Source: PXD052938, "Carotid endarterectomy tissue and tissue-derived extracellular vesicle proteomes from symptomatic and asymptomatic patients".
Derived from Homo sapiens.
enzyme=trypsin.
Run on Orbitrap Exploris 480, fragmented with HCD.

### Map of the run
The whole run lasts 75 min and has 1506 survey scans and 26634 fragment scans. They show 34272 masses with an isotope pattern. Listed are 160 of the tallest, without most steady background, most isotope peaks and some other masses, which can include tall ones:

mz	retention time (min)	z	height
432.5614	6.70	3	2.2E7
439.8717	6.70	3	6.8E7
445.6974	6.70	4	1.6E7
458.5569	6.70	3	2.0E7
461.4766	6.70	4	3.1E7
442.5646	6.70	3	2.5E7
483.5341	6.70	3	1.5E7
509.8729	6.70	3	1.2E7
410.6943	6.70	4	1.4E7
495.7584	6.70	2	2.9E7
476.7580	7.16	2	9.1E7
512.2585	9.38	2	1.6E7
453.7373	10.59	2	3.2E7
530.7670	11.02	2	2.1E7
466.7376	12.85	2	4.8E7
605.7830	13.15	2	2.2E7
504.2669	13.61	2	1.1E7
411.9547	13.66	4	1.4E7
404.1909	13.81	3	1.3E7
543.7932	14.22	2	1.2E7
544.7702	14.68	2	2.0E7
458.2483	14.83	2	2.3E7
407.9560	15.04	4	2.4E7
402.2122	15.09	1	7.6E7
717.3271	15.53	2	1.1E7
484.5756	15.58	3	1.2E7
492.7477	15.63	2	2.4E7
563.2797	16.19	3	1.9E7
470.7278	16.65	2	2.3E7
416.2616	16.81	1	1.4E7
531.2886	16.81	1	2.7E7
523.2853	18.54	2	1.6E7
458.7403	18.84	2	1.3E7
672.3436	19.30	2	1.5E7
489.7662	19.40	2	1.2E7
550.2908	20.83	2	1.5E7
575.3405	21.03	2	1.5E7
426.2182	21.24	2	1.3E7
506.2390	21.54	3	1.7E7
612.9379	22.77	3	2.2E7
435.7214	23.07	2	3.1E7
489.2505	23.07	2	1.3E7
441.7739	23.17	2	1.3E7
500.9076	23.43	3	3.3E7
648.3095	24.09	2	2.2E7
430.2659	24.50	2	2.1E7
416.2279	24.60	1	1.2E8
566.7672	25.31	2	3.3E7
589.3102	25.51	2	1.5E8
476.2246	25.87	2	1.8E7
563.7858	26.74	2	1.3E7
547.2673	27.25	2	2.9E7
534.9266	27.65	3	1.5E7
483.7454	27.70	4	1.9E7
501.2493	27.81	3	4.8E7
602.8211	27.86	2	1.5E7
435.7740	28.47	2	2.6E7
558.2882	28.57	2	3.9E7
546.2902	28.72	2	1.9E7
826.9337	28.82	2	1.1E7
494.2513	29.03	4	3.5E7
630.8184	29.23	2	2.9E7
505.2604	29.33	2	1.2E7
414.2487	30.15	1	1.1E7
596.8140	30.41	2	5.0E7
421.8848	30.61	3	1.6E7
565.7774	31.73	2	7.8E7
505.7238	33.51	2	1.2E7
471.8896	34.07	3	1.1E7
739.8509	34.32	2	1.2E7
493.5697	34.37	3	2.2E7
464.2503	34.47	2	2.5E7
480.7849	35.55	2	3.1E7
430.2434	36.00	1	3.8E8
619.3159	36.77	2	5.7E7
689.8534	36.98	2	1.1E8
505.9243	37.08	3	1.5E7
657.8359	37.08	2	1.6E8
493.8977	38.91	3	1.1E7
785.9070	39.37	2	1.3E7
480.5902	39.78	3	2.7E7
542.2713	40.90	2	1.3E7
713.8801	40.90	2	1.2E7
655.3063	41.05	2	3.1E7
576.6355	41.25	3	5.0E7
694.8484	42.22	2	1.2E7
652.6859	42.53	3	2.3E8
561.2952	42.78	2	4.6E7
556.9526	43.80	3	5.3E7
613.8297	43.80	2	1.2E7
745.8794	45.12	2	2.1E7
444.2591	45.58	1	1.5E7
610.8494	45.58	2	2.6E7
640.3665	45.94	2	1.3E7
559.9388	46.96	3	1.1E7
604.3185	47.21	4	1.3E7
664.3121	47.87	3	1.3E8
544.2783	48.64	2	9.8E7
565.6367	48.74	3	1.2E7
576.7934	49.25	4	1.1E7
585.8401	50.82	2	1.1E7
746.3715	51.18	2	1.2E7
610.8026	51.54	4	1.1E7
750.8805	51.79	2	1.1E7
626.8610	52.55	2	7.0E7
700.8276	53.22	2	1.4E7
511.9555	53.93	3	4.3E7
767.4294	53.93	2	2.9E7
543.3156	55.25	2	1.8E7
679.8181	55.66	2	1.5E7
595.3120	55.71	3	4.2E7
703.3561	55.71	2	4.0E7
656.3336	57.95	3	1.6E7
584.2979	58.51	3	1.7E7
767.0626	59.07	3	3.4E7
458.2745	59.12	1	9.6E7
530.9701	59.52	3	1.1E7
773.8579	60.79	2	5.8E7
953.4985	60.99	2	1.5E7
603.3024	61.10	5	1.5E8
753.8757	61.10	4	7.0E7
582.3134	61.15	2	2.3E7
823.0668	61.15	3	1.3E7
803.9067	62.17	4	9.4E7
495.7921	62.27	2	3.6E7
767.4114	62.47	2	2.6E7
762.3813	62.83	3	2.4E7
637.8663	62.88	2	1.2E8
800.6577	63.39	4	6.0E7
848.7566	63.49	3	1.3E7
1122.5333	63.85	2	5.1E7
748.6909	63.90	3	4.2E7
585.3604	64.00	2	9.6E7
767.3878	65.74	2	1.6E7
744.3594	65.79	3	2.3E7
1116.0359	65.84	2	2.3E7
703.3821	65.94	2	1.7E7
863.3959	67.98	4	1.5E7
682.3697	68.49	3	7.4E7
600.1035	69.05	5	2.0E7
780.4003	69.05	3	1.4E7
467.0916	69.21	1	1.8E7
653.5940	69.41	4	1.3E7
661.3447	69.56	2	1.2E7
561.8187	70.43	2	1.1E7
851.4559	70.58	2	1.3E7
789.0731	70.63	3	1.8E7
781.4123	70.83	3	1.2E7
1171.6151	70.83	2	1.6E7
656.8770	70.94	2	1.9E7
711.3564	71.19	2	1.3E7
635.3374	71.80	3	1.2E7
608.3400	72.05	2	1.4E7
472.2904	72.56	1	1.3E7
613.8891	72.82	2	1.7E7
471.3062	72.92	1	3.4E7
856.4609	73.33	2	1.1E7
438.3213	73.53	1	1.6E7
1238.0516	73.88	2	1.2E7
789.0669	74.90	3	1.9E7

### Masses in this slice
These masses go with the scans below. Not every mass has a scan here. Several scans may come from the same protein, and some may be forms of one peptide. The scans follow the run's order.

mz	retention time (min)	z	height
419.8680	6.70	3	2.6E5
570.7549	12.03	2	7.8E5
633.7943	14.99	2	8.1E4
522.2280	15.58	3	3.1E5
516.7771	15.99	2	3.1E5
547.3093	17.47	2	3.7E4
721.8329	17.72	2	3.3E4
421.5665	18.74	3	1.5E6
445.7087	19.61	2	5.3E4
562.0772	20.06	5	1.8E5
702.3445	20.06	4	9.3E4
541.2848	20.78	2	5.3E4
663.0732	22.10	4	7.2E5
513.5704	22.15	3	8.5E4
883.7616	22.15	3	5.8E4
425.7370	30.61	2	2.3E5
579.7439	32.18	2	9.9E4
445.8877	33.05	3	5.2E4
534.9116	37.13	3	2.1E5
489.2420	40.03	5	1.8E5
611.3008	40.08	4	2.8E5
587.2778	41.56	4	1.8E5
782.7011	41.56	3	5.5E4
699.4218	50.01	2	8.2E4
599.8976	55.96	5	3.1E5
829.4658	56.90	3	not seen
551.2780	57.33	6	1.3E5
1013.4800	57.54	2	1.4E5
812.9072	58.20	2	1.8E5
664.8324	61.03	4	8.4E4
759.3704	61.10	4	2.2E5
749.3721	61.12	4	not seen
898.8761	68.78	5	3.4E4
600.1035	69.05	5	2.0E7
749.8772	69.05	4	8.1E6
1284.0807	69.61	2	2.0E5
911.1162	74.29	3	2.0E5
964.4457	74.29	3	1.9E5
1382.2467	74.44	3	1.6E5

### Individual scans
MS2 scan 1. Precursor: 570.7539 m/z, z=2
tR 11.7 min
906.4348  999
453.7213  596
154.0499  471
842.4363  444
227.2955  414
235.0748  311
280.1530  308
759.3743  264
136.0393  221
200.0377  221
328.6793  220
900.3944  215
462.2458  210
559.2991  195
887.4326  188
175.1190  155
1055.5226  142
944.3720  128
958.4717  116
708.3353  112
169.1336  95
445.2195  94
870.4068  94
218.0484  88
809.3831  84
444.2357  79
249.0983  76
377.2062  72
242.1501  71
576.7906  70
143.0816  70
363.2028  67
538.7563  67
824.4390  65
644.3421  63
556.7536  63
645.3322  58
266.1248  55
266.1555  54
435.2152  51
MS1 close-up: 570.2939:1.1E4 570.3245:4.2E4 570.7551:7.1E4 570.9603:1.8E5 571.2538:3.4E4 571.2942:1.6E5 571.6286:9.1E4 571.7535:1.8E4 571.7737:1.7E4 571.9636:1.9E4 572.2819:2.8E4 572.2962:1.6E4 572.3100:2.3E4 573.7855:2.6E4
Peak identities: y1 at 175.1190 | b2 at 235.0748 | y8^2+ at 453.7213 | parent-CH4SO^2+ at 538.7563 | y6 at 708.3353 | y7 at 809.3831 | y8-CH4SO at 842.4363 | y8 at 906.4348
Interpretation: SM[+15.9949]PTSM[+15.9949]ALDR
Conf.: highly likely
Protein: Phosphoglucomutase-like protein 5 (PGM5, Q15124)

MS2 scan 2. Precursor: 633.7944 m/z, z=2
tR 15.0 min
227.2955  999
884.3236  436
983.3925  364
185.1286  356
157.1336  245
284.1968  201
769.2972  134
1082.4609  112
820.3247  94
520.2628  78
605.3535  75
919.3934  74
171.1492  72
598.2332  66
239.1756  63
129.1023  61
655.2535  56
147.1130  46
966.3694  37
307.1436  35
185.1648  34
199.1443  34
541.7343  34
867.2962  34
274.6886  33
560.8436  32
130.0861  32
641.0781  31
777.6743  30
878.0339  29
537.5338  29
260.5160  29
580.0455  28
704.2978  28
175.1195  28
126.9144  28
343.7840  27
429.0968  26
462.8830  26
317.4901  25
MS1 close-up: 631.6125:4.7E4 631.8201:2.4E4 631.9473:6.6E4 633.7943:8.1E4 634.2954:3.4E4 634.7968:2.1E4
Peak identities: y1-H2O at 129.1023 | y1-NH3 at 130.0861 | y1 at 147.1130 | a2 at 157.1336 | int VV-CO at 171.1492 | b2 at 185.1286 | int VV at 199.1443 | b3 at 284.1968 | y2 at 307.1436 | y10^2+ at 541.7343 | y5 at 598.2332 | y6 at 655.2535 | y7 at 769.2972 | y8-CH4SO at 820.3247 | y8-NH3 at 867.2962 | y8 at 884.3236 | y9-CH4SO at 919.3934 | y9-NH3 at 966.3694 | y9 at 983.3925 | y10 at 1082.4609
Interpretation: ALVVDNGSGM[+15.9949]C[+57.0215]K
Conf.: almost certain
Protein: Actin, cytoplasmic 1 (ACTB, P60709) (or a close relative)

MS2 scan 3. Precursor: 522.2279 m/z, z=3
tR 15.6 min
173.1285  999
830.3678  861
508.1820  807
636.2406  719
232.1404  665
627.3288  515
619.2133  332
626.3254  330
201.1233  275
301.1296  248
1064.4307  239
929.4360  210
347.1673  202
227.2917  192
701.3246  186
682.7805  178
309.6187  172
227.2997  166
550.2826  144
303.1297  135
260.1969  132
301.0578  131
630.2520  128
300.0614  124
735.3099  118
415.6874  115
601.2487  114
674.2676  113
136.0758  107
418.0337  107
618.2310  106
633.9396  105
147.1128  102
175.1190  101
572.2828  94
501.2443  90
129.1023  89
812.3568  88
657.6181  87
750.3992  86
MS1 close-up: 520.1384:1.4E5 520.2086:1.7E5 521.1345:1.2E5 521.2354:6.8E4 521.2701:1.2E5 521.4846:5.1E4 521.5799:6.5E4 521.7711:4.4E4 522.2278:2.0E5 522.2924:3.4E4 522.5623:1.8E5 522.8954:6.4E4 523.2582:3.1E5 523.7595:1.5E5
Peak identities: imm Y at 136.0758 | a2 at 173.1285 | y1 at 175.1190 | b2 at 201.1233 | y2 at 232.1404 | int YH at 301.1296 | y5-H2O^2+ at 309.6187 | y3 at 347.1673 | b7^2+ at 415.6874 | b4 at 501.2443 | b5 at 572.2828 | y10^2+ at 601.2487 | y5-H2O at 618.2310 | y5-NH3 at 619.2133 | y5 at 636.2406 | y11-NH3^2+ at 674.2676 | y11^2+ at 682.7805 | b6 at 701.3246 | y6 at 735.3099 | b7-H2O at 812.3568 | b7 at 830.3678 | b8 at 929.4360 | y9 at 1064.4307
Interpretation: TVYHAEEVQ[+0.9840]C[+57.0215]DGR
Conf.: more likely than not
Protein: Cysteine and glycine-rich protein 2 (CSRP2, Q16527), if the peptide is right

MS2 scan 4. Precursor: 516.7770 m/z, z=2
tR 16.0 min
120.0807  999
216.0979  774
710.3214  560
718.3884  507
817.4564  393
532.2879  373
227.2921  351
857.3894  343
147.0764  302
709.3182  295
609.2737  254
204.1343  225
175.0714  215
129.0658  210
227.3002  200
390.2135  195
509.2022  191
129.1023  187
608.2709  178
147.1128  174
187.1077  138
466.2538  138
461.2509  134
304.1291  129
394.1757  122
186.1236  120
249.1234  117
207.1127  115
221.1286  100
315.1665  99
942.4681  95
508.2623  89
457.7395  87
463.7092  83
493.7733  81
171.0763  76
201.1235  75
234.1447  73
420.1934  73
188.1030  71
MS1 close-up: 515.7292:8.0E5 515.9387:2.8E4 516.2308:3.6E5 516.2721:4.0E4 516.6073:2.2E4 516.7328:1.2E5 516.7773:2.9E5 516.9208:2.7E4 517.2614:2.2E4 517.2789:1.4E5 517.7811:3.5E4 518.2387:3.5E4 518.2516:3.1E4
Peak identities: y1-H2O at 129.1023 | y1 at 147.1128 | y2-H2O at 186.1236 | y2-NH3 at 187.1077 | a2 at 188.1030 | y2 at 204.1343 | b2 at 216.0979 | b3 at 315.1665 | y3 at 390.2135 | y8-NH3^2+ at 457.7395 | y4 at 461.2509 | y8^2+ at 466.2538 | parent-NH3^2+ at 508.2623 | y5 at 532.2879 | y6 at 718.3884 | y7 at 817.4564
Interpretation: TNVK[+58.0055]AAWGK
Conf.: more likely than not
Protein: Hemoglobin subunit alpha (HBA1, P69905) (or a close relative), if the peptide is right

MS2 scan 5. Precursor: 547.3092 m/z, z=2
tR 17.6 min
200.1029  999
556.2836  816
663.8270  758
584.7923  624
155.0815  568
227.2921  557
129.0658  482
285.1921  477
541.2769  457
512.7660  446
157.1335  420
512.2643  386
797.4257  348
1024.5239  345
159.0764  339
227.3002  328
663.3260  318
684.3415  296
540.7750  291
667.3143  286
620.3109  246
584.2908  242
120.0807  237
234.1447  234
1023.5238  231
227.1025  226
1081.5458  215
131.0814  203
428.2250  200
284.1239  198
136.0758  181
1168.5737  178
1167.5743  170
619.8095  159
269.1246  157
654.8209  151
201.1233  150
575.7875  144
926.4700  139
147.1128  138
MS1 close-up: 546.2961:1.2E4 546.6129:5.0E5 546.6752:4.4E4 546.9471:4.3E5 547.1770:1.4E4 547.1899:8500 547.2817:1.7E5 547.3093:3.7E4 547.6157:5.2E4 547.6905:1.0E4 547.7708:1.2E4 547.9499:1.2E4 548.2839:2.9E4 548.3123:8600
Peak identities: no assignments
Interpretation: unknown

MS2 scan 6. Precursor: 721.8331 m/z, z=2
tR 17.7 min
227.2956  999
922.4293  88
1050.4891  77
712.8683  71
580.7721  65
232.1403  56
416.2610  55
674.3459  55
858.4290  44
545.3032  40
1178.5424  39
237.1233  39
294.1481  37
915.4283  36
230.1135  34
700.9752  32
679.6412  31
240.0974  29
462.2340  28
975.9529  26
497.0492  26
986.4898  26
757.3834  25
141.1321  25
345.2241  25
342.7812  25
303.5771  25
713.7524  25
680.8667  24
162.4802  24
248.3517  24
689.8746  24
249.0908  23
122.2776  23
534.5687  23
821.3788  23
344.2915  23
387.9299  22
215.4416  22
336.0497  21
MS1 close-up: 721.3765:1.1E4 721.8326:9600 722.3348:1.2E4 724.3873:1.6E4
Peak identities: y2 at 232.1403 | a2 at 237.1233 | y3 at 345.2241 | y4 at 416.2610 | y5 at 545.3032 | y10-H2O^2+ at 580.7721 | y6 at 674.3459 | y7-CH4SO at 757.3834 | y7 at 821.3788 | y8-CH4SO at 858.4290 | y8 at 922.4293 | y9-CH4SO at 986.4898 | y9 at 1050.4891 | y10 at 1178.5424
Interpretation: YTQQTM[+15.9949]EEALGR
Conf.: almost certain
Protein: von Willebrand factor A domain-containing protein 5A (VWA5A, O00534)

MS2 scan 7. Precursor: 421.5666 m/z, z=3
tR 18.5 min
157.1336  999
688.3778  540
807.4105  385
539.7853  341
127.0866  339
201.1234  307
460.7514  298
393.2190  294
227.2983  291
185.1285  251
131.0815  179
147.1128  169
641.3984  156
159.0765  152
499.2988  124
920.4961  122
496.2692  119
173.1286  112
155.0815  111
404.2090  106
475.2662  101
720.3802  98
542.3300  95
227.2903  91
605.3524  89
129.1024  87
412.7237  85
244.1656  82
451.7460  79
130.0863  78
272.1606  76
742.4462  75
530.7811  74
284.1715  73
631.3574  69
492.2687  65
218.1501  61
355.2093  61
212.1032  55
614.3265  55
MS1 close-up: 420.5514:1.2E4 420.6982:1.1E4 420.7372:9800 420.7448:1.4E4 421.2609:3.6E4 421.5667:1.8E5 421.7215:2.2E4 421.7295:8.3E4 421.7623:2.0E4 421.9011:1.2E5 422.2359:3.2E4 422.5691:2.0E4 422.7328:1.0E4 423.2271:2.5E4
Peak identities: y1-H2O at 129.1024 | y1-NH3 at 130.0863 | int SA-CO at 131.0815 | y1 at 147.1128 | a2 at 157.1336 | int SA at 159.0765 | int LS-CO at 173.1286 | b2 at 185.1285 | int LS at 201.1234 | a3 at 244.1656 | b3 at 272.1606 | y2 at 284.1715 | y3 at 355.2093 | y7^2+ at 404.2090 | y8-H2O^2+ at 451.7460 | y8^2+ at 460.7514 | y4 at 492.2687 | y9^2+ at 496.2692 | y10-H2O^2+ at 530.7811 | y10^2+ at 539.7853 | y5 at 605.3524 | y6 at 720.3802 | y7 at 807.4105 | y8 at 920.4961
Interpretation: ALSALSDLHAHK
Conf.: almost certain
Protein: Hemoglobin subunit alpha (HBA1, P69905) (or a close relative)

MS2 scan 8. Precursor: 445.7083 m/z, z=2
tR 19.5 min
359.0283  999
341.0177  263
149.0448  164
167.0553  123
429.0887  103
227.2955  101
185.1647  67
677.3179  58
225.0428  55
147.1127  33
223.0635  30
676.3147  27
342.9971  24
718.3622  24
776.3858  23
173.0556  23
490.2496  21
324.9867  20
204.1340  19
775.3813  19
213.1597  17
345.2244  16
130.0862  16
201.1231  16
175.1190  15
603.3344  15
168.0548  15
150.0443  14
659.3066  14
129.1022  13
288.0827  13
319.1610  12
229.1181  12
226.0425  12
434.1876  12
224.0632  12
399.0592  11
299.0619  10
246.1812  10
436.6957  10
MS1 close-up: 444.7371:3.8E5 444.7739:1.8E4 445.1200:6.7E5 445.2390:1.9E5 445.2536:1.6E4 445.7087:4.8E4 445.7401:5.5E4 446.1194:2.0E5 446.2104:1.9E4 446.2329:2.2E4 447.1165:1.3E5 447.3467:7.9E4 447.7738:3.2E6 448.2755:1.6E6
Peak identities: y1-H2O at 129.1022 | y1-NH3 at 130.0862 | y1 at 147.1127 | b2 at 173.0556 | y2 at 204.1340 | b3 at 288.0827 | y5 at 603.3344 | y6 at 718.3622 | y7 at 775.3813
Interpretation: DGDRGWGK
Conf.: highly likely
Protein: Putative uncharacterized protein NEXN-AS1 (NEXN-AS1, Q8NBZ9)

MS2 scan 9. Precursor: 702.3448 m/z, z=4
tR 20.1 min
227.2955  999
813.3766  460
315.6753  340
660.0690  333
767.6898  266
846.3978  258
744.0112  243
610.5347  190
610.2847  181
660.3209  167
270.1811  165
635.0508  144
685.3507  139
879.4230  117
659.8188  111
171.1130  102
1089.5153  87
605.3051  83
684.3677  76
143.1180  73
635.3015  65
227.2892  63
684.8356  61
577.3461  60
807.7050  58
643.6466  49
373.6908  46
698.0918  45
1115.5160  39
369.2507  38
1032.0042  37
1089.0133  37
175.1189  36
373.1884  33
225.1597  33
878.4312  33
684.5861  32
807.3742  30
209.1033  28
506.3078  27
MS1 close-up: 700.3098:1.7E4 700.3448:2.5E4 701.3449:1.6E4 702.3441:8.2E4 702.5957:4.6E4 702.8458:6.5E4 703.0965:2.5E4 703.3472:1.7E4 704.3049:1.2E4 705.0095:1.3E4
Peak identities: a2 at 143.1180 | b2 at 171.1130 | y1 at 175.1189 | int HA at 209.1033 | b3 at 270.1811 | y6^2+ at 315.6753 | b4 at 369.2507 | y7^2+ at 373.1884 | b5 at 506.3078 | b6 at 577.3461 | y18^3+ at 605.3051 | y25^4+ at 635.0508 | y25^4+ isotope at 635.3015 | y19^3+ at 643.6466 | y26^4+ at 659.8188 | y26^4+ isotope at 660.0690 | y26^4+ 2nd isotope at 660.3209 | y27^4+ at 684.5861 | y27^4+ isotope at 684.8356 | parent-NH3^4+ at 698.0918 | y22^3+ at 744.0112 | y23^3+ at 767.6898 | y24^3+ at 813.3766 | y25^3+ at 846.3978 | b9 at 878.4312 | y26^3+ at 879.4230 | b22^2+ at 1089.0133 | b22^2+ isotope at 1089.5153 | y22^2+ at 1115.5160
Interpretation: AVVVHAGEDDLGRGGNQASVEN[+0.9840]GNAGRR
Conf.: highly likely
Protein: Extracellular superoxide dismutase [Cu-Zn] (SOD3, P08294)

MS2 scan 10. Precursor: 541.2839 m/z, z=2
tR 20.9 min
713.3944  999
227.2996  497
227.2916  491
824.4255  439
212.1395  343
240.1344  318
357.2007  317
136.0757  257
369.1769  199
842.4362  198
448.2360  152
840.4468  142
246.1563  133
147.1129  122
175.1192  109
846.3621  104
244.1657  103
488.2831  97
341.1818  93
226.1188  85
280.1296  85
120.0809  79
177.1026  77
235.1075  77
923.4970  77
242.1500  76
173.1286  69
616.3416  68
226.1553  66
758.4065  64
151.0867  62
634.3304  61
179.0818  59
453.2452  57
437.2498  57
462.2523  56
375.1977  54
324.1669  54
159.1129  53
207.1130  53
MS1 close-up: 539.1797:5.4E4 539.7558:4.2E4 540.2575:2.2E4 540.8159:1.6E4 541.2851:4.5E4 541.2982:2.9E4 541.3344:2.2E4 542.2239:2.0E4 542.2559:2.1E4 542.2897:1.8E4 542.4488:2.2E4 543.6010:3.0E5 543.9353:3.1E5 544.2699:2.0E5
Peak identities: y1 at 147.1129 | a2 at 212.1395 | b2 at 240.1344 | a3 at 341.1818 | y6^2+ at 357.2007 | b3 at 369.1769 | y4 at 448.2360 | b5 at 634.3304 | y6 at 713.3944 | y7-H2O at 824.4255 | y7 at 842.4362
Interpretation: [-17.0265]-QKEHKETAK
Conf.: highly likely
Protein: Fasciculation and elongation protein zeta-2 (FEZ2, Q9UHY8)

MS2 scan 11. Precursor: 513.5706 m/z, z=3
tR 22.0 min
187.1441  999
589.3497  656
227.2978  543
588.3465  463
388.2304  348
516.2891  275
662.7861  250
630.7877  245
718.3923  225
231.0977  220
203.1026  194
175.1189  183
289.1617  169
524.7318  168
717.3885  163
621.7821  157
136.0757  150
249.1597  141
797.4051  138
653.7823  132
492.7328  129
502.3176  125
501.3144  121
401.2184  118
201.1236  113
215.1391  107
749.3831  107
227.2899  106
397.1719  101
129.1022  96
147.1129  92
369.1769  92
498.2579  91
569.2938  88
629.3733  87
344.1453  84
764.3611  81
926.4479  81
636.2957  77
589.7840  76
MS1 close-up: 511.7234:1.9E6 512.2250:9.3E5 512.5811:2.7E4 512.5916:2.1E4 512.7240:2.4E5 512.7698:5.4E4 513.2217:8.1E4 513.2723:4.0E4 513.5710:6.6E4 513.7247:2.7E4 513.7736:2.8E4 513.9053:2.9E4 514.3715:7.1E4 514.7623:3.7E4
Peak identities: y1-H2O at 129.1022 | y1 at 147.1129 | a2 at 187.1441 | b2 at 215.1391 | y9-CH4SO^2+ at 492.7328 | y9^2+ at 524.7318 | y11-CH4SO^2+ at 630.7877 | y11-H2O^2+ at 653.7823 | y11^2+ at 662.7861 | y7 at 764.3611
Interpretation: TIEFHM[+15.9949]GGNM[+15.9949]ELK
Conf.: highly likely
Protein: Beta-sarcoglycan (SGCB, Q16585)

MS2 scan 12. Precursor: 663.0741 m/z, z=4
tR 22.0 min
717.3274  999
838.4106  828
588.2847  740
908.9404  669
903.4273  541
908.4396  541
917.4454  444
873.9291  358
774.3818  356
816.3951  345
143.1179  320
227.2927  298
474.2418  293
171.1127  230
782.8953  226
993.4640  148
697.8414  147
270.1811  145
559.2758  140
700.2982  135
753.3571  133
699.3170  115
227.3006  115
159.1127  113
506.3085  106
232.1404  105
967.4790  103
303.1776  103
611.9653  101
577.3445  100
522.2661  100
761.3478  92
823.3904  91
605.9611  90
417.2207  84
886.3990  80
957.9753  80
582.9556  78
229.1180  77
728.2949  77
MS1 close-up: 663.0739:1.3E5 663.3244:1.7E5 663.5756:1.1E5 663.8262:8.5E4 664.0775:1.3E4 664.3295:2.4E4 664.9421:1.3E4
Against scan 9, this peptide measures about 157.08 Da lighter. Recurring here: that scan's b2, b3, b5 and b6.
Peak identities: a2 at 143.1179 | b2 at 171.1127 | int DL at 229.1180 | y2 at 232.1404 | b3 at 270.1811 | y3 at 303.1776 | y4 at 417.2207 | y5 at 474.2418 | b5 at 506.3085 | b17^3+ at 559.2758 | b6 at 577.3445 | b18^3+ at 582.9556 | y6 at 588.2847 | b19^3+ at 611.9653 | y7-H2O at 699.3170 | y7-NH3 at 700.2982 | y7 at 717.3274 | b16^2+ at 774.3818 | y8 at 816.3951 | b17^2+ at 838.4106 | b18^2+ at 873.9291 | y9-NH3 at 886.3990 | y9 at 903.4273 | b19-H2O^2+ at 908.4396 | b19-NH3^2+ at 908.9404 | b19^2+ at 917.4454 | b20-H2O^2+ at 957.9753 | b10 at 993.4640
Interpretation: AVVVHAGEDDLGRGGNQASVENGNAGR
Conf.: almost certain
Protein: Extracellular superoxide dismutase [Cu-Zn] (SOD3, P08294)

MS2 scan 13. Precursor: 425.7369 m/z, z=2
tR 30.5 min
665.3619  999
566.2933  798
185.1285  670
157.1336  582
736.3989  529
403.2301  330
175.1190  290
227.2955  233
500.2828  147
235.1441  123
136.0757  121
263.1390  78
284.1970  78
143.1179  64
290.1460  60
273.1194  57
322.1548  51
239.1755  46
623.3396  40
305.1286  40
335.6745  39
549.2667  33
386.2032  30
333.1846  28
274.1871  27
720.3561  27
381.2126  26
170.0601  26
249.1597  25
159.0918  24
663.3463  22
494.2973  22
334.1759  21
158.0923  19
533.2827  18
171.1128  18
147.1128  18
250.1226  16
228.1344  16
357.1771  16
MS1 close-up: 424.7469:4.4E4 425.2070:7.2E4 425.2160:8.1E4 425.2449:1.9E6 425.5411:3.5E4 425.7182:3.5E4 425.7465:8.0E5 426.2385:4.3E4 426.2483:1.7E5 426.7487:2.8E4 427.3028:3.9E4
Peak identities: y1 at 147.1128 | b2 at 228.1344 | b3 at 357.1771 | y3 at 381.2126 | y4 at 494.2973 | y5 at 623.3396 | y6-NH3 at 720.3561
Interpretation: LNELSFK
Conf.: highly likely
Protein: Apolipoprotein B-100 (APOB, P04114) (or a close relative)
Likely co-fragmented peptide: LAVYIDR/2 at m/z 425.25, with y1 at 175.1190 | b2 at 185.1285 | b3 at 284.1970 | y2 at 290.1460 | y3 at 403.2301 | y4 at 566.2933 | y5 at 665.3619 | y6 at 736.3989

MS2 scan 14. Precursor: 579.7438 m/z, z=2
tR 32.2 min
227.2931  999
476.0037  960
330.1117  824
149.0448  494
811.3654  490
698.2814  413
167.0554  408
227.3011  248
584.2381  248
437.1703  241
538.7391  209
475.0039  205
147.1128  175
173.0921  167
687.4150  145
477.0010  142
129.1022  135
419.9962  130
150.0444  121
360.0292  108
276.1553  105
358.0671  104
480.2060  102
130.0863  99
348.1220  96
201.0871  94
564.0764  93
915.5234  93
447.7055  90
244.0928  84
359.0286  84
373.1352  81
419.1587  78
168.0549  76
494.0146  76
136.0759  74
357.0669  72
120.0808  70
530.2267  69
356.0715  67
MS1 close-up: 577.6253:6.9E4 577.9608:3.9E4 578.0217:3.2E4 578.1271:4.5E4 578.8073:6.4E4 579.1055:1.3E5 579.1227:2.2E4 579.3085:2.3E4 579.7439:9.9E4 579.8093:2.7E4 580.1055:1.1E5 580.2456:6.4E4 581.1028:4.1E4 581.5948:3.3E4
Peak identities: no assignments
Interpretation: unidentified

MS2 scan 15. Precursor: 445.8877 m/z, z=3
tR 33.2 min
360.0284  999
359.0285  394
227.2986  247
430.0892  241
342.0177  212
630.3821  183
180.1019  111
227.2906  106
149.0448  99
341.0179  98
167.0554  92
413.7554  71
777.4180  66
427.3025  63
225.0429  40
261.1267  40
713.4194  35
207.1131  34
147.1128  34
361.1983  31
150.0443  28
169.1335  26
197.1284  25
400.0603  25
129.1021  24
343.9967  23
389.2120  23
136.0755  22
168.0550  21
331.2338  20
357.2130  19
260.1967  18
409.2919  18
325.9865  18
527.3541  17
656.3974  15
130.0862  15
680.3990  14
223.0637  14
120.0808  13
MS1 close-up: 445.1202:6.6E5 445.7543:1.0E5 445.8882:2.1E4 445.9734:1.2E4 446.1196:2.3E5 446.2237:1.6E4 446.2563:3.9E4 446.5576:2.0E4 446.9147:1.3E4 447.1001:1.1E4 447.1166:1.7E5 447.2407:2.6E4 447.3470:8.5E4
Peak identities: no assignments
Interpretation: no peptide assigned

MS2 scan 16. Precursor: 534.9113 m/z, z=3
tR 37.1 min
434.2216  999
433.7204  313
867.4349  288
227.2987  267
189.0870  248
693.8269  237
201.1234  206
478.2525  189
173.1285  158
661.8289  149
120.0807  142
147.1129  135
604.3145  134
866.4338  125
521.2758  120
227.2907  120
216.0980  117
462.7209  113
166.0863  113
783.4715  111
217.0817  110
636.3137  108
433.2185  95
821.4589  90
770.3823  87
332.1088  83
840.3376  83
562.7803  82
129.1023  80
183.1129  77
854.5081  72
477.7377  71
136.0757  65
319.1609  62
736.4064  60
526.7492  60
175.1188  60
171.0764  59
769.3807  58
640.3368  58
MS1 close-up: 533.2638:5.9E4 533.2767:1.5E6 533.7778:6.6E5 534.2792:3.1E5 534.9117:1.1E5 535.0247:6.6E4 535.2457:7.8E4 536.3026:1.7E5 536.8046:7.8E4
Peak identities: imm F at 120.0807 | imm Y at 136.0757 | y1 at 175.1188 | a2 at 189.0870 | b2 at 217.0817 | b3 at 332.1088 | y7^2+ at 462.7209 | y9^2+ at 562.7803 | y10-CH4SO^2+ at 604.3145 | y10^2+ at 636.3137 | y11-CH4SO^2+ at 661.8289 | y11^2+ at 693.8269
Interpretation: SEDFSLPAYM[+15.9949]DRR
Conf.: highly likely
Protein: Cytochrome c oxidase subunit 4 isoform 1, mitochondrial (COX4I1, P13073)

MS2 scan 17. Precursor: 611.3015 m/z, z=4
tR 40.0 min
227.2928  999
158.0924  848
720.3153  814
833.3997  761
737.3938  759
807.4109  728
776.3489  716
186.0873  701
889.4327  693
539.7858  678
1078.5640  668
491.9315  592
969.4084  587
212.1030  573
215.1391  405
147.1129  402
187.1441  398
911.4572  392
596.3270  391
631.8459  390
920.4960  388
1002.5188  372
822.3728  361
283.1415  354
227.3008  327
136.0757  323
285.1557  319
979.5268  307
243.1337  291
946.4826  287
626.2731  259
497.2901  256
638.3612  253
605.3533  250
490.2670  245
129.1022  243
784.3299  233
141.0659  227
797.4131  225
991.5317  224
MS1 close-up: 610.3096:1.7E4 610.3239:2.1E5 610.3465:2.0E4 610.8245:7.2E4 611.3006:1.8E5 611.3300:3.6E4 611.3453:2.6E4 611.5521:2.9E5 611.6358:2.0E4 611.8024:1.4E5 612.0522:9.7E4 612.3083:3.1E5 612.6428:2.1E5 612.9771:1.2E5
Against scan 7, this peptide measures about 1179.50 Da heavier. Shared peaks include scan 7's y1, y5, y7, y8 and y10^2+.
Peak identities: y1-H2O at 129.1022 | y1 at 147.1129 | a2 at 158.0924 | b2 at 186.0873 | int PN at 212.1030 | int PNA at 283.1415 | b3 at 285.1557 | y14^3+ at 491.9315 | y10^2+ at 539.7858 | y11^2+ at 596.3270 | y5 at 605.3533 | b12^2+ at 626.2731 | y12^2+ at 631.8459 | y14^2+ at 737.3938 | y7 at 807.4109 | b8 at 822.3728 | y8 at 920.4960 | b9 at 969.4084 | y9 at 991.5317 | y10 at 1078.5640
Interpretation: NAVAHVDDM[+15.9949]PNALSALSDLHAHK
Conf.: almost certain
Protein: Hemoglobin subunit alpha (HBA1, P69905) (or a close relative)

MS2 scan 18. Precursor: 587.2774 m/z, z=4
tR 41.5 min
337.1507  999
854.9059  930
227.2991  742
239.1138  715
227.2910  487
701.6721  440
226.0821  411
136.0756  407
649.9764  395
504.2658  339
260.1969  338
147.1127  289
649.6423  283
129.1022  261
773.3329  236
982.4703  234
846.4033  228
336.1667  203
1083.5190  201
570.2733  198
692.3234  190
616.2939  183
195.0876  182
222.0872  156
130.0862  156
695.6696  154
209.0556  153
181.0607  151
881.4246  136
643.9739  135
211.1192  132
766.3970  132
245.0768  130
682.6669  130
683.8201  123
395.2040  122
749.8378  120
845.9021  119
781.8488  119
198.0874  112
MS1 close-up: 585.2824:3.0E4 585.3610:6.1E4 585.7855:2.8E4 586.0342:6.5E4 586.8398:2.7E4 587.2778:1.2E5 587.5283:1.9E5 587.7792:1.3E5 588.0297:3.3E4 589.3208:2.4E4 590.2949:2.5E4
Peak identities: y1-H2O at 129.1022 | y1-NH3 at 130.0862 | imm Y at 136.0756 | y1 at 147.1127 | int TH-CO at 211.1192 | b2-H2O at 226.0821 | int TH at 239.1138 | int DE at 245.0768 | y2 at 260.1969 | int THP at 336.1667 | int GVTH at 395.2040 | y4 at 504.2658 | y14^3+ at 570.2733 | y16^3+ at 649.6423 | y16^3+ isotope at 649.9764 | y17^3+ at 682.6669 | y11^2+ at 692.3234 | y18^3+ at 701.6721 | y12^2+ at 749.8378 | y6 at 766.3970 | b14-H2O^2+ at 781.8488 | y14-H2O^2+ at 845.9021 | y14-H2O^2+ isotope at 846.4033 | y14^2+ at 854.9059 | y7 at 881.4246 | y8 at 982.4703 | y9 at 1083.5190
Interpretation: ENGVTHPIDYHTTDYVDEIK
Conf.: almost certain
Protein: Synaptic vesicle membrane protein VAT-1 homolog (VAT1, Q99536)

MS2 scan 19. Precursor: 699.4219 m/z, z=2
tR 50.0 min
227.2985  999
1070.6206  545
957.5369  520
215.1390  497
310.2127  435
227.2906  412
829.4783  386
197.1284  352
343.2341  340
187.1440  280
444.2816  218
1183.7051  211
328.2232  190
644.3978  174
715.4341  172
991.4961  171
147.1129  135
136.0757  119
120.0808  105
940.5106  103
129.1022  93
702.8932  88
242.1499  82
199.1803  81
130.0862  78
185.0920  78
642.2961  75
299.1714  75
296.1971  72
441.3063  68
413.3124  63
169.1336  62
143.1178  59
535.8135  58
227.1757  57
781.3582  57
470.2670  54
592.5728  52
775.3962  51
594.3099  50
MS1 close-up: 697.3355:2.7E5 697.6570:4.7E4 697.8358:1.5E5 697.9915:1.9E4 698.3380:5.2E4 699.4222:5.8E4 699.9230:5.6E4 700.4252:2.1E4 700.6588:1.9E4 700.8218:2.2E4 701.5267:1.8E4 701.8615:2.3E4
Peak identities: y1-H2O at 129.1022 | y1-NH3 at 130.0862 | y1 at 147.1129 | a2 at 187.1440 | b2-H2O at 197.1284 | int IL-CO at 199.1803 | b2 at 215.1390 | int IL at 227.1757 | int LQ at 242.1499 | b3-H2O at 310.2127 | b3 at 328.2232 | y3 at 343.2341 | a4 at 413.3124 | b4 at 441.3063 | y4 at 444.2816 | y9-H2O^2+ at 470.2670 | y10^2+ at 535.8135 | y6 at 644.3978 | y7 at 715.4341 | y8 at 829.4783 | y9-NH3 at 940.5106 | y9 at 957.5369 | y10 at 1070.6206 | y11 at 1183.7051
Interpretation: ITILQNASITPVK
Conf.: almost certain
Protein: Filamin A-interacting protein 1-like (FILIP1L, Q4L180)

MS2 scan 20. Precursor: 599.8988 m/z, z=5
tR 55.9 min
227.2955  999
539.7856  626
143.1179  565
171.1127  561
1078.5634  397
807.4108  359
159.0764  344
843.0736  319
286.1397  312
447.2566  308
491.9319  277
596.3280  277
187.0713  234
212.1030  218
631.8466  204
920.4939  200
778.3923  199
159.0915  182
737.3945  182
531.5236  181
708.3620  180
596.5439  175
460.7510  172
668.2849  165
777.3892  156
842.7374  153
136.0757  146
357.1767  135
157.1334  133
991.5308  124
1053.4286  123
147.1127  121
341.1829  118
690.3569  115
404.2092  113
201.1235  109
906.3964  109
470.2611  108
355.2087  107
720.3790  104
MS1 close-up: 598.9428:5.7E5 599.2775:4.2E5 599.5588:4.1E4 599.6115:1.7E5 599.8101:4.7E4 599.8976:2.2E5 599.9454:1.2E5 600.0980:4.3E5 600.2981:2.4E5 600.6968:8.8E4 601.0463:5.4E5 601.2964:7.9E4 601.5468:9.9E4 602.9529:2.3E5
Against scan 17, this peptide measures about 553.28 Da heavier. The peaks in common include that scan's y8, y9, y10, y10^2+, y11^2+, y12^2+, y14^2+ and y14^3+.
Peak identities: a2 at 143.1179 | y1 at 147.1127 | int SA at 159.0764 | b2 at 171.1127 | int AD at 187.0713 | int LS at 201.1235 | int PN at 212.1030 | b3 at 286.1397 | y3 at 355.2087 | b4 at 357.1767 | y7^2+ at 404.2092 | y8^2+ at 460.7510 | b5 at 470.2611 | y14^3+ at 491.9319 | y10^2+ at 539.7856 | y11^2+ at 596.3280 | y12^2+ at 631.8466 | y6 at 720.3790 | y14^2+ at 737.3945 | y7 at 807.4108 | y24^3+ at 842.7374 | y24^3+ isotope at 843.0736 | y8 at 920.4939 | y9 at 991.5308 | y10 at 1078.5634
Interpretation: VADALTN[-17.0265]AVAHVDDM[+15.9949]PNALSALSDLHAHK
Conf.: about even
Protein: Hemoglobin subunit alpha (HBA1, P69905) (or a close relative), if the peptide is right

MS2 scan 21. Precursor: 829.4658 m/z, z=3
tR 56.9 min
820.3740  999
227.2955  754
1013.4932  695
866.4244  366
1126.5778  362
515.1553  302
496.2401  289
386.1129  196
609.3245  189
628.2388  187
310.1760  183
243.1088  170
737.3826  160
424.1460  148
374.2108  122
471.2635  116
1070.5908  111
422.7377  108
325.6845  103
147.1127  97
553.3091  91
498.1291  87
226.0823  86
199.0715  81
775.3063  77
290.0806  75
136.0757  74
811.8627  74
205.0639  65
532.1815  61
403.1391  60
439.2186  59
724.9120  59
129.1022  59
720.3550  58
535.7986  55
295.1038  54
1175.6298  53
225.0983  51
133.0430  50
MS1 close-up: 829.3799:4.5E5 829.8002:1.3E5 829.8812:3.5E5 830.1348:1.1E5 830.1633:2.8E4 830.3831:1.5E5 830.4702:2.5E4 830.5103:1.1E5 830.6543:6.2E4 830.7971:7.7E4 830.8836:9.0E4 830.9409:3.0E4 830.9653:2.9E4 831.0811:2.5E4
Peak identities: y1-H2O at 129.1022 | y1 at 147.1127 | b8^2+ at 325.6845 | b9^2+ at 374.2108 | b10^2+ at 422.7377 | b11^2+ at 471.2635 | y9^2+ at 535.7986 | b7 at 553.3091 | y13^2+ at 724.9120 | y9 at 1070.5908
Interpretation: KGGAPAAPPPPPPPLAPPLIM[+15.9949]ENLK
Conf.: highly likely
Protein: Leiomodin-1 (LMOD1, P29536)
Likely co-fragmented peptide: QNC[+57.0215]ELFEQLGEYK/2 at m/z 829.38, with b2 at 243.1088 | y2 at 310.1760 | b3 at 403.1391 | y3 at 439.2186 | y4 at 496.2401 | b4 at 532.1815 | y5 at 609.3245 | y6 at 737.3826 | y7 at 866.4244 | y8 at 1013.4932 | y9 at 1126.5778

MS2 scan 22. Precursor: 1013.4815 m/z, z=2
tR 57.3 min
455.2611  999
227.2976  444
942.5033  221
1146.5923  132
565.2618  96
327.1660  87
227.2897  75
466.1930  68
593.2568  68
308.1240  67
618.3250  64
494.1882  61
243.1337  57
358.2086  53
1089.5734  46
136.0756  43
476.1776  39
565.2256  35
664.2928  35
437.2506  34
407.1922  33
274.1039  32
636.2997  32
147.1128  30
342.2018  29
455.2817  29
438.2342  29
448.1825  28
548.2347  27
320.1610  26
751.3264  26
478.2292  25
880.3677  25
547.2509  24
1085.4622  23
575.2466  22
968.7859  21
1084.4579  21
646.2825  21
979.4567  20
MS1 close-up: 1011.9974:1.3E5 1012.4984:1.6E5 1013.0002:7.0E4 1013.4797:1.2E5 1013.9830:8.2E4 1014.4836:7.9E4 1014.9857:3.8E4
Peak identities: imm Y at 136.0756 | y1 at 147.1128 | b3 at 274.1039 | int SGY at 308.1240 | int GYV at 320.1610 | y3 at 358.2086 | int SGYV at 407.1922 | y4-H2O at 437.2506 | y4-NH3 at 438.2342 | y4 at 455.2611 | a5 at 466.1930 | b5-H2O at 476.1776 | b5 at 494.1882 | a6 at 565.2618 | b6-H2O at 575.2466 | b6 at 593.2568 | y5 at 618.3250 | a7 at 636.2997 | b7-H2O at 646.2825 | b7 at 664.2928 | b8 at 751.3264 | b9 at 880.3677 | y8 at 942.5033 | b11 at 1084.4579 | b11 isotope at 1085.4622 | y9 at 1089.5734 | y10 at 1146.5923
Interpretation: GESGYVASEGFPNLYPPNK
Conf.: almost certain
Protein: Procollagen C-endopeptidase enhancer 1 (PCOLCE, Q15113)

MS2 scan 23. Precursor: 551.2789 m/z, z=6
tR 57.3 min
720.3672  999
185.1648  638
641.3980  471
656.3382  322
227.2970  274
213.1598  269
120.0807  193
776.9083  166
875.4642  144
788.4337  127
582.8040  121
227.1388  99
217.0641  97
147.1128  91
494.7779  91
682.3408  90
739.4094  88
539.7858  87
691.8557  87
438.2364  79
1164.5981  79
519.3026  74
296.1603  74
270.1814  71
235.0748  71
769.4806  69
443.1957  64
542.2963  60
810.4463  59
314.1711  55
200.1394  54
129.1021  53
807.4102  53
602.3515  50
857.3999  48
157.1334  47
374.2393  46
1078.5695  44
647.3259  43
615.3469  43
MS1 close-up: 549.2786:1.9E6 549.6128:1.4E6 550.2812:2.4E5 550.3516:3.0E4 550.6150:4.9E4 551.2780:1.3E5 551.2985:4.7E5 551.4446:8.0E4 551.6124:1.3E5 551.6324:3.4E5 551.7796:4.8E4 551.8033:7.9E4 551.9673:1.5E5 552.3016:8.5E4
Peak identities: y1-H2O at 129.1021 | y1 at 147.1128 | y10^2+ at 539.7858 | b5 at 647.3259 | y7 at 807.4102 | y10 at 1078.5695
Interpretation: K[+162.0528]VADALTNAVAHVDDM[+15.9949]PNALSALSDLHAHK
Conf.: less likely
Lower-ranked matches: K[+162.0528]VADALTNAVAHVDDMP[+15.9949]NALSALSDLHAHK (less likely)
Same sequence; the site is what is uncertain.
Protein: Hemoglobin subunit alpha (HBA1, P69905) (or a close relative), if the peptide is right

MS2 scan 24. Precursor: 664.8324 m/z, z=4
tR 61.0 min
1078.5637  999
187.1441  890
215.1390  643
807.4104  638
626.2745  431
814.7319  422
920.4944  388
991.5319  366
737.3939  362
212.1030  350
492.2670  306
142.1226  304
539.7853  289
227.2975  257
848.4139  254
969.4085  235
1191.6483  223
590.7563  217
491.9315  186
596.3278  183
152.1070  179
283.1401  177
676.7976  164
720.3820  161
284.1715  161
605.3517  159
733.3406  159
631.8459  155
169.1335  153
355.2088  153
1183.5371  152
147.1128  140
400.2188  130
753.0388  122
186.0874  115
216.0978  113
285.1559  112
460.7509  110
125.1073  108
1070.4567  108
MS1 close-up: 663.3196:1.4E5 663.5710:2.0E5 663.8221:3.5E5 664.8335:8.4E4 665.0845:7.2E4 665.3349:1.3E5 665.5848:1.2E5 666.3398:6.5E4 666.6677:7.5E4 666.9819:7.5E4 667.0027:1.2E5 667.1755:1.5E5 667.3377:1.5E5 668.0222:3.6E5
Against scan 17, the neutral mass is about 214.12 Da heavier. The peaks in common include that scan's y8, y9, y10, y10^2+, y11^2+, y12^2+, y14^2+ and y14^3+. Shifted by that mass, divided by the ion's charge: that scan's b2 to 400.2188 (b4 here), b9 to 1183.5371 (b11 here), b12^2+ to 733.3406 (b14^2+ here).
Peak identities: y1 at 147.1128 | int NA at 186.0874 | a2 at 187.1441 | int PN at 212.1030 | b2 at 215.1390 | int TN at 216.0978 | int PNA at 283.1401 | y2 at 284.1715 | int NAV at 285.1559 | y3 at 355.2088 | b4 at 400.2188 | y8^2+ at 460.7509 | y14^3+ at 491.9315 | y4 at 492.2670 | y10^2+ at 539.7853 | y11^2+ at 596.3278 | y5 at 605.3517 | y12^2+ at 631.8459 | y6 at 720.3820 | b14^2+ at 733.3406 | y14^2+ at 737.3939 | y21^3+ at 753.0388 | y7 at 807.4104 | y23^3+ at 814.7319 | y24^3+ at 848.4139 | y8 at 920.4944 | y9 at 991.5319 | y10 at 1078.5637 | b11 at 1183.5371 | y11 at 1191.6483
Interpretation: LTNAVAHVDDM[+15.9949]PNALSALSDLHAHK
Conf.: highly likely
Protein: Hemoglobin subunit alpha (HBA1, P69905) (or a close relative)

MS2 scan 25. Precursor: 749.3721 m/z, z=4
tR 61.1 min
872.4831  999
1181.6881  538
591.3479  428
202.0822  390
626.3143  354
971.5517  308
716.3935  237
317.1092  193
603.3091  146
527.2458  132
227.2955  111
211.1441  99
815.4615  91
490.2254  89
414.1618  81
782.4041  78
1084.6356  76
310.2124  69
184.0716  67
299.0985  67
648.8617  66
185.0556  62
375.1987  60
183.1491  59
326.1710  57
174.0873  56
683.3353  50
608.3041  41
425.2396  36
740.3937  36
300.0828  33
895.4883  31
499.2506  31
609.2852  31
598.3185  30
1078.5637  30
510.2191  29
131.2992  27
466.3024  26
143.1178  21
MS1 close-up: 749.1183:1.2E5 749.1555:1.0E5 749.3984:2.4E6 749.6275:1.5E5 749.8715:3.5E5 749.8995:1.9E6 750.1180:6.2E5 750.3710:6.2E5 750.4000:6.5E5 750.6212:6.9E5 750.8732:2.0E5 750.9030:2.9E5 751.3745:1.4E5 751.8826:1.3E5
Peak identities: no assignments
Interpretation: unidentified

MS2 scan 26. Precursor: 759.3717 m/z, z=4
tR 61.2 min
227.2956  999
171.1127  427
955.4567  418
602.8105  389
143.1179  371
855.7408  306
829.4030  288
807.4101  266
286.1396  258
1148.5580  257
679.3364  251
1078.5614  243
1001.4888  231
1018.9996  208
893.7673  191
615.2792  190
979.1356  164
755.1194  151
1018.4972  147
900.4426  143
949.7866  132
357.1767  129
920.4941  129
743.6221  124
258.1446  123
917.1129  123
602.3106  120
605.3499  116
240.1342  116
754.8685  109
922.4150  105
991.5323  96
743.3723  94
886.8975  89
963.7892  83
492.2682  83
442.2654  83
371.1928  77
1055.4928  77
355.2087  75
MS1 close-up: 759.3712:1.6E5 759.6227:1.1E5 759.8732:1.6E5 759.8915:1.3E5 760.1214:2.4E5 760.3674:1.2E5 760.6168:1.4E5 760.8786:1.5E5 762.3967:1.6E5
Against scan 24, the neutral mass is about 378.16 Da heavier. Shared peaks include scan 24's y3, y4, y5, y7, y8, y9 and y10. Shifted by that mass, divided by the ion's charge: that scan's b14^2+ to 922.4150 (b18^2+ here).
Peak identities: a2 at 143.1179 | b2 at 171.1127 | a3 at 258.1446 | b3 at 286.1396 | y3 at 355.2087 | b4 at 357.1767 | int ADAL at 371.1928 | y4 at 492.2682 | y5 at 605.3499 | parent-CH4SO^4+ at 743.3723 | parent-CH4SO^4+ isotope at 743.6221 | parent-H2O^4+ at 754.8685 | parent-NH3^4+ at 755.1194 | y7 at 807.4101 | y24^3+ at 855.7408 | b17^2+ at 886.8975 | y26^3+ at 917.1129 | y8 at 920.4941 | b18^2+ at 922.4150 | y27^3+ at 955.4567 | y28^3+ at 979.1356 | y9 at 991.5323 | y10 at 1078.5614
Interpretation: VADALTNAVAHVDDM[+15.9949]PNALSALSDLHAHK and a sodium ion in place of a proton (+21.982 Da), position not fixed by the fragments
Conf.: more likely than not
Lower-ranked matches: VADALTNAVAHVDDMP[+15.9949]NALSALSDLHAHK, carrying a sodium ion in place of a proton (+21.982 Da) at an undetermined site (less likely)
Same sequence; the site is what is uncertain.
Protein: Hemoglobin subunit alpha (HBA1, P69905) (or a close relative)

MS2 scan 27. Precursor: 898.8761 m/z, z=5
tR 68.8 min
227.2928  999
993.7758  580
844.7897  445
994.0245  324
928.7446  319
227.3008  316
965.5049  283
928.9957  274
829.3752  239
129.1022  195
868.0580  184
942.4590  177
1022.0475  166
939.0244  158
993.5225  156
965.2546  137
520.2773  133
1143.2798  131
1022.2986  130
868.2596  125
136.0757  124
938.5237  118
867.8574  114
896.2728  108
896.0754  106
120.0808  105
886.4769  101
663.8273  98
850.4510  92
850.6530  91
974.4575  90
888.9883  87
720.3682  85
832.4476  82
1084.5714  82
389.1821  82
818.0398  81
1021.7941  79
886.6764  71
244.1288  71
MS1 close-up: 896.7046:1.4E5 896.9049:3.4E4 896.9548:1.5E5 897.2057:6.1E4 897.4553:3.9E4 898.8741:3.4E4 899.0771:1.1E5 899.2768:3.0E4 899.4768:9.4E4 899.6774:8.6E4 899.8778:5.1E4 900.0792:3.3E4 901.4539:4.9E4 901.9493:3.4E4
Peak identities: imm F at 120.0808 | a2 at 129.1022 | imm Y at 136.0757 | b3 at 244.1288 | b4-H2O at 389.1821 | b5 at 520.2773 | y14^2+ at 832.4476 | y22^3+ at 844.7897 | y15^2+ at 888.9883 | y16^2+ at 938.5237 | y16^2+ isotope at 939.0244
Interpretation: GVSYLLM[+15.9949]GQVEENRGPVLPPESFVVLHRPNQDQILTNLSK
Conf.: about even
Protein: Procollagen C-endopeptidase enhancer 1 (PCOLCE, Q15113), if the peptide is right

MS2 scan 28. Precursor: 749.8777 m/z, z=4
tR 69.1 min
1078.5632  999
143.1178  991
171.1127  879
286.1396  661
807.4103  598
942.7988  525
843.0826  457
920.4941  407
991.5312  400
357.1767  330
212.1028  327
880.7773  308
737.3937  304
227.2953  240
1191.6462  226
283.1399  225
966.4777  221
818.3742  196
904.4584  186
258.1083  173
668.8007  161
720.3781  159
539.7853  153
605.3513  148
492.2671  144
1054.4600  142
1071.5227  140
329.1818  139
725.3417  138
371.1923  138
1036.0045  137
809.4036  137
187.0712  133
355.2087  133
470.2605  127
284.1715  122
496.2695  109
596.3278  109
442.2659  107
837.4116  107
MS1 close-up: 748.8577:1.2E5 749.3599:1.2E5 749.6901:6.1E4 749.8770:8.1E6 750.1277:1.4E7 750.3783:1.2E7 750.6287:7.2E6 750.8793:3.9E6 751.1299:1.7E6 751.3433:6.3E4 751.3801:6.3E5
Compared with scan 7, this peptide measures about 1733.80 Da heavier. Shared peaks include that scan's y3, y4, y5, y6, y7, y8, y9^2+ and y10^2+.
Peak identities: a2 at 143.1178 | b2 at 171.1127 | int AD at 187.0712 | int PN at 212.1028 | int ADA at 258.1083 | int PNA at 283.1399 | y2 at 284.1715 | b3 at 286.1396 | a4 at 329.1818 | y3 at 355.2087 | b4 at 357.1767 | int ADAL at 371.1923 | a5 at 442.2659 | b5 at 470.2605 | y4 at 492.2671 | y9^2+ at 496.2695 | y10^2+ at 539.7853 | y11^2+ at 596.3278 | y5 at 605.3513 | y6 at 720.3781 | y14^2+ at 737.3937 | y7 at 807.4103 | y23^3+ at 809.4036 | y24^3+ at 843.0826 | y25^3+ at 880.7773 | y26^3+ at 904.4584 | y8 at 920.4941 | y27^3+ at 942.7988 | y28^3+ at 966.4777 | y9 at 991.5312 | y19^2+ at 1036.0045 | y20^2+ at 1071.5227 | y10 at 1078.5632 | y11 at 1191.6462
Interpretation: VADALTNAVAHVDDMPNALSALSDLHAHK
Conf.: almost certain
Protein: Hemoglobin subunit alpha (HBA1, P69905) (or a close relative)

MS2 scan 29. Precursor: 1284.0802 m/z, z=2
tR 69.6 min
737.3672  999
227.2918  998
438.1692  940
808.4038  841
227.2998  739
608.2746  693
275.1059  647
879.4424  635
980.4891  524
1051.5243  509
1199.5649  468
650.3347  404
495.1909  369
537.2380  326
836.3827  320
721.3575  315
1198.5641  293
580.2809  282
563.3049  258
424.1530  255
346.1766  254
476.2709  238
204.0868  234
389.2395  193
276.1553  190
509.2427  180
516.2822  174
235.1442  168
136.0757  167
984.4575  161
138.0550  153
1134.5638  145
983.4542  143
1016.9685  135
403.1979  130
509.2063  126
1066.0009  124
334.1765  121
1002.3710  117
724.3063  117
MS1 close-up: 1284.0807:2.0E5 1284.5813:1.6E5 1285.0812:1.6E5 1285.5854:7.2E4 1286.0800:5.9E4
Peak identities: no assignments
Interpretation: no confident match

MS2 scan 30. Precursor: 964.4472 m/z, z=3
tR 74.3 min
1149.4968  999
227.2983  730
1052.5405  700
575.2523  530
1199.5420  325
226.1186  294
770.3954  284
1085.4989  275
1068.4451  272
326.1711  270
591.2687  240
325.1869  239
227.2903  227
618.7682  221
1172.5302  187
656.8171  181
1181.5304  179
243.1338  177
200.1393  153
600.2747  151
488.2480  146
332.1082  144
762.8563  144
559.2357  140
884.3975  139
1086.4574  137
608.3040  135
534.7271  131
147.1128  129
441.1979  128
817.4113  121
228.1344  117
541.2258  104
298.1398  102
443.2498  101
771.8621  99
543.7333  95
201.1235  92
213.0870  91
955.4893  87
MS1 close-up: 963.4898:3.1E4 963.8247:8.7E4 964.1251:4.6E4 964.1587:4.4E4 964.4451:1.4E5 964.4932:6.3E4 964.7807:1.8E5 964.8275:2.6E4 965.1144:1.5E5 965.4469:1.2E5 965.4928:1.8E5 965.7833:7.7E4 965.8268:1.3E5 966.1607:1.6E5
Peak identities: y1 at 147.1128 | a2 at 200.1393 | b2 at 228.1344 | b3-NH3 at 298.1398 | int PDI at 326.1711 | int SED at 332.1082 | int DPDI at 441.1979 | int SLLE at 443.2498 | b5-H2O at 541.2258 | b5 at 559.2357 | y9^2+ at 575.2523 | y10^2+ at 618.7682 | b8 at 884.3975 | b10-H2O at 1068.4451 | y9-CH4SO at 1085.4989 | b10 at 1086.4574 | y9 at 1149.4968 | y10-CH4SO at 1172.5302 | b11-H2O at 1181.5304 | b11 at 1199.5420
Interpretation: QVSEDPDIDSLLETLSPEEM[+15.9949]EELEK
Conf.: highly likely
Protein: Leiomodin-1 (LMOD1, P29536)

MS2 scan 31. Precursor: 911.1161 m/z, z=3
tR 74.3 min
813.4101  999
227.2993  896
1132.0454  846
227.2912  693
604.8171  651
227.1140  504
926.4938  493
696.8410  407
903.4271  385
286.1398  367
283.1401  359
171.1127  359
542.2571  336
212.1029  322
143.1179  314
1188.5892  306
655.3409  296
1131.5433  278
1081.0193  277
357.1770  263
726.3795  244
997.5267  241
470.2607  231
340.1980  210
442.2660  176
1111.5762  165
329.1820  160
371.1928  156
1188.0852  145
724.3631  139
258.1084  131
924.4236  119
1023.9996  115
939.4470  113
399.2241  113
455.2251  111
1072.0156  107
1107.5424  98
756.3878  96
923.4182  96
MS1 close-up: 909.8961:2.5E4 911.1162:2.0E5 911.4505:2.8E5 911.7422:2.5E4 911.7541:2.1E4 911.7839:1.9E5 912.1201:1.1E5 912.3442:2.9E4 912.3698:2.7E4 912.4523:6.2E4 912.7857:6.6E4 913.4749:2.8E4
Relative to scan 28, the neutral mass is about 265.16 Da lighter. The peaks in common include scan 28's b2, b3, b4 and b5. Moved by the same mass: that scan's y4 to 227.1140 (y2 here), y5 to 340.1980 (y3 here), y6 to 455.2251 (y4 here), y7 to 542.2571 (y5 here), y8 to 655.3409 (y6 here).
Peak identities: a2 at 143.1179 | b2 at 171.1127 | int PN at 212.1029 | y2 at 227.1140 | int ADA at 258.1084 | int PNA at 283.1401 | b3 at 286.1398 | a4 at 329.1820 | y3 at 340.1980 | b4 at 357.1770 | int ADAL at 371.1928 | a5 at 442.2660 | y4 at 455.2251 | b5 at 470.2607 | y5 at 542.2571 | y12^2+ at 604.8171 | y6 at 655.3409 | b14^2+ at 696.8410 | y7 at 726.3795 | b8 at 756.3878 | y8 at 813.4101 | b18^2+ at 903.4271 | b10 at 926.4938 | y10 at 997.5267 | y20^2+ at 1023.9996 | y21-H2O^2+ at 1072.0156 | y21^2+ at 1081.0193 | y11 at 1111.5762 | y22^2+ at 1131.5433 | y23^2+ at 1188.0852 | y23^2+ isotope at 1188.5892
Interpretation: VADALTNAVAHVDDMPNALSALSDLHA
Conf.: almost certain
Protein: Hemoglobin subunit alpha (HBA1, P69905) (or a close relative)

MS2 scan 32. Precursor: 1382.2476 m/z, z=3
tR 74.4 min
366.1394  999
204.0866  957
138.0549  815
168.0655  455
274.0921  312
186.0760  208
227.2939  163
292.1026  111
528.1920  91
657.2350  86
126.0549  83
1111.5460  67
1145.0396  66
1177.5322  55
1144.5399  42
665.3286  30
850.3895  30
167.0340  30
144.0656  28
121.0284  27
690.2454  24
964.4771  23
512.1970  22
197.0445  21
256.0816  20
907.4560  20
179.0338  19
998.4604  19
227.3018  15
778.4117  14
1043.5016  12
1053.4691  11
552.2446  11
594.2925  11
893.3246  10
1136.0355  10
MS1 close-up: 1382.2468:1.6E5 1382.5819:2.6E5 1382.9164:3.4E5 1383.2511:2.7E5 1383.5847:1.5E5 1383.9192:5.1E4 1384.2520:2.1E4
Peak identities: no assignments
Interpretation: no peptide assigned

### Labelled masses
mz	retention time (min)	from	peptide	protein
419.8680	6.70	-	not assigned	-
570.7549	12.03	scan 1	SM[+15.9949]PTSM[+15.9949]ALDR	PGM5
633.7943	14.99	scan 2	ALVVDNGSGM[+15.9949]C[+57.0215]K	ACTB (or a close relative)
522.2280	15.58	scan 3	TVYHAEEVQ[+0.9840]C[+57.0215]DGR (uncertain)	CSRP2, if the peptide is right
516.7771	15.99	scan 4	TNVK[+58.0055]AAWGK (uncertain)	HBA1 (or a close relative), if the peptide is right
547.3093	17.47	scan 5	not assigned	-
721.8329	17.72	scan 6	YTQQTM[+15.9949]EEALGR	VWA5A
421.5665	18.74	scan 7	ALSALSDLHAHK	HBA1 (or a close relative)
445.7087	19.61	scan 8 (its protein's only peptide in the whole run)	DGDRGWGK	NEXN-AS1 (rests on one peptide)
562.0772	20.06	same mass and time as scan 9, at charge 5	AVVVHAGEDDLGRGGNQASVEN[+0.9840]GNAGRR	SOD3
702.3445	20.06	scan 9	AVVVHAGEDDLGRGGNQASVEN[+0.9840]GNAGRR	SOD3
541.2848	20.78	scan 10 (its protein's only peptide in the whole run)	[-17.0265]-QKEHKETAK	FEZ2 (rests on one peptide)
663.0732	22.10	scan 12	AVVVHAGEDDLGRGGNQASVENGNAGR	SOD3
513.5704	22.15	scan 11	TIEFHM[+15.9949]GGNM[+15.9949]ELK	SGCB
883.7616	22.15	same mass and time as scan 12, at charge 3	AVVVHAGEDDLGRGGNQASVENGNAGR	SOD3
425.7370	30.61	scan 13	LNELSFK	APOB (or a close relative)
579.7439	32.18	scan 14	not assigned	-
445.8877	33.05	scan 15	not assigned	-
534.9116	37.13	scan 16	SEDFSLPAYM[+15.9949]DRR	COX4I1
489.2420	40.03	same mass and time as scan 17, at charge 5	NAVAHVDDM[+15.9949]PNALSALSDLHAHK	HBA1 (or a close relative)
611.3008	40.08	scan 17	NAVAHVDDM[+15.9949]PNALSALSDLHAHK	HBA1 (or a close relative)
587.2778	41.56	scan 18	ENGVTHPIDYHTTDYVDEIK	VAT1
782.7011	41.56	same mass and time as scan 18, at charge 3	ENGVTHPIDYHTTDYVDEIK	VAT1
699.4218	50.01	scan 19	ITILQNASITPVK	FILIP1L
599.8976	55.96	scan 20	VADALTN[-17.0265]AVAHVDDM[+15.9949]PNALSALSDLHAHK (uncertain)	HBA1 (or a close relative), if the peptide is right
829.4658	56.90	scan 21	KGGAPAAPPPPPPPLAPPLIM[+15.9949]ENLK	LMOD1
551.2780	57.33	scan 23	K[+162.0528]VADALTNAVAHVDDM[+15.9949]PNALSALSDLHAHK (only a guess)	HBA1 (or a close relative), if the peptide is right
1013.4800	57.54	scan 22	GESGYVASEGFPNLYPPNK	PCOLCE
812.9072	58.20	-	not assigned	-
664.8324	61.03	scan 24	LTNAVAHVDDM[+15.9949]PNALSALSDLHAHK	HBA1 (or a close relative)
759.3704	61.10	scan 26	VADALTNAVAHVDDM[+15.9949]PNALSALSDLHAHK + a sodium ion in place of a proton (+21.982 Da) (site open) (site uncertain)	HBA1 (or a close relative)
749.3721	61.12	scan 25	not assigned	-
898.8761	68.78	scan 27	GVSYLLM[+15.9949]GQVEENRGPVLPPESFVVLHRPNQDQILTNLSK (uncertain)	PCOLCE, if the peptide is right
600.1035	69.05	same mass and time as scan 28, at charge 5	VADALTNAVAHVDDMPNALSALSDLHAHK	HBA1 (or a close relative)
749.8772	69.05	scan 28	VADALTNAVAHVDDMPNALSALSDLHAHK	HBA1 (or a close relative)
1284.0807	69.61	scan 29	not assigned	-
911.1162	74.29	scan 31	VADALTNAVAHVDDMPNALSALSDLHA	HBA1 (or a close relative)
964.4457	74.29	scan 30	QVSEDPDIDSLLETLSPEEM[+15.9949]EELEK	LMOD1
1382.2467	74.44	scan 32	not assigned	-

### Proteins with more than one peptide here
- Scans 7, 17, 24, 26, 28 and 31: 5 peptides of Hemoglobin subunit alpha (HBA1, P69905). These scans cover residues 63-91 of its 142 residues. Scans 4, 20 and 23 may belong here too.
- Scans 9 and 12: 2 peptides of Extracellular superoxide dismutase [Cu-Zn] (SOD3, P08294). These scans cover residues 177-204 of its 240 residues.
- Scans 21 and 30: 2 peptides of Leiomodin-1 (LMOD1, P29536). These scans cover residues 10-34 and 527-551 of its 600 residues.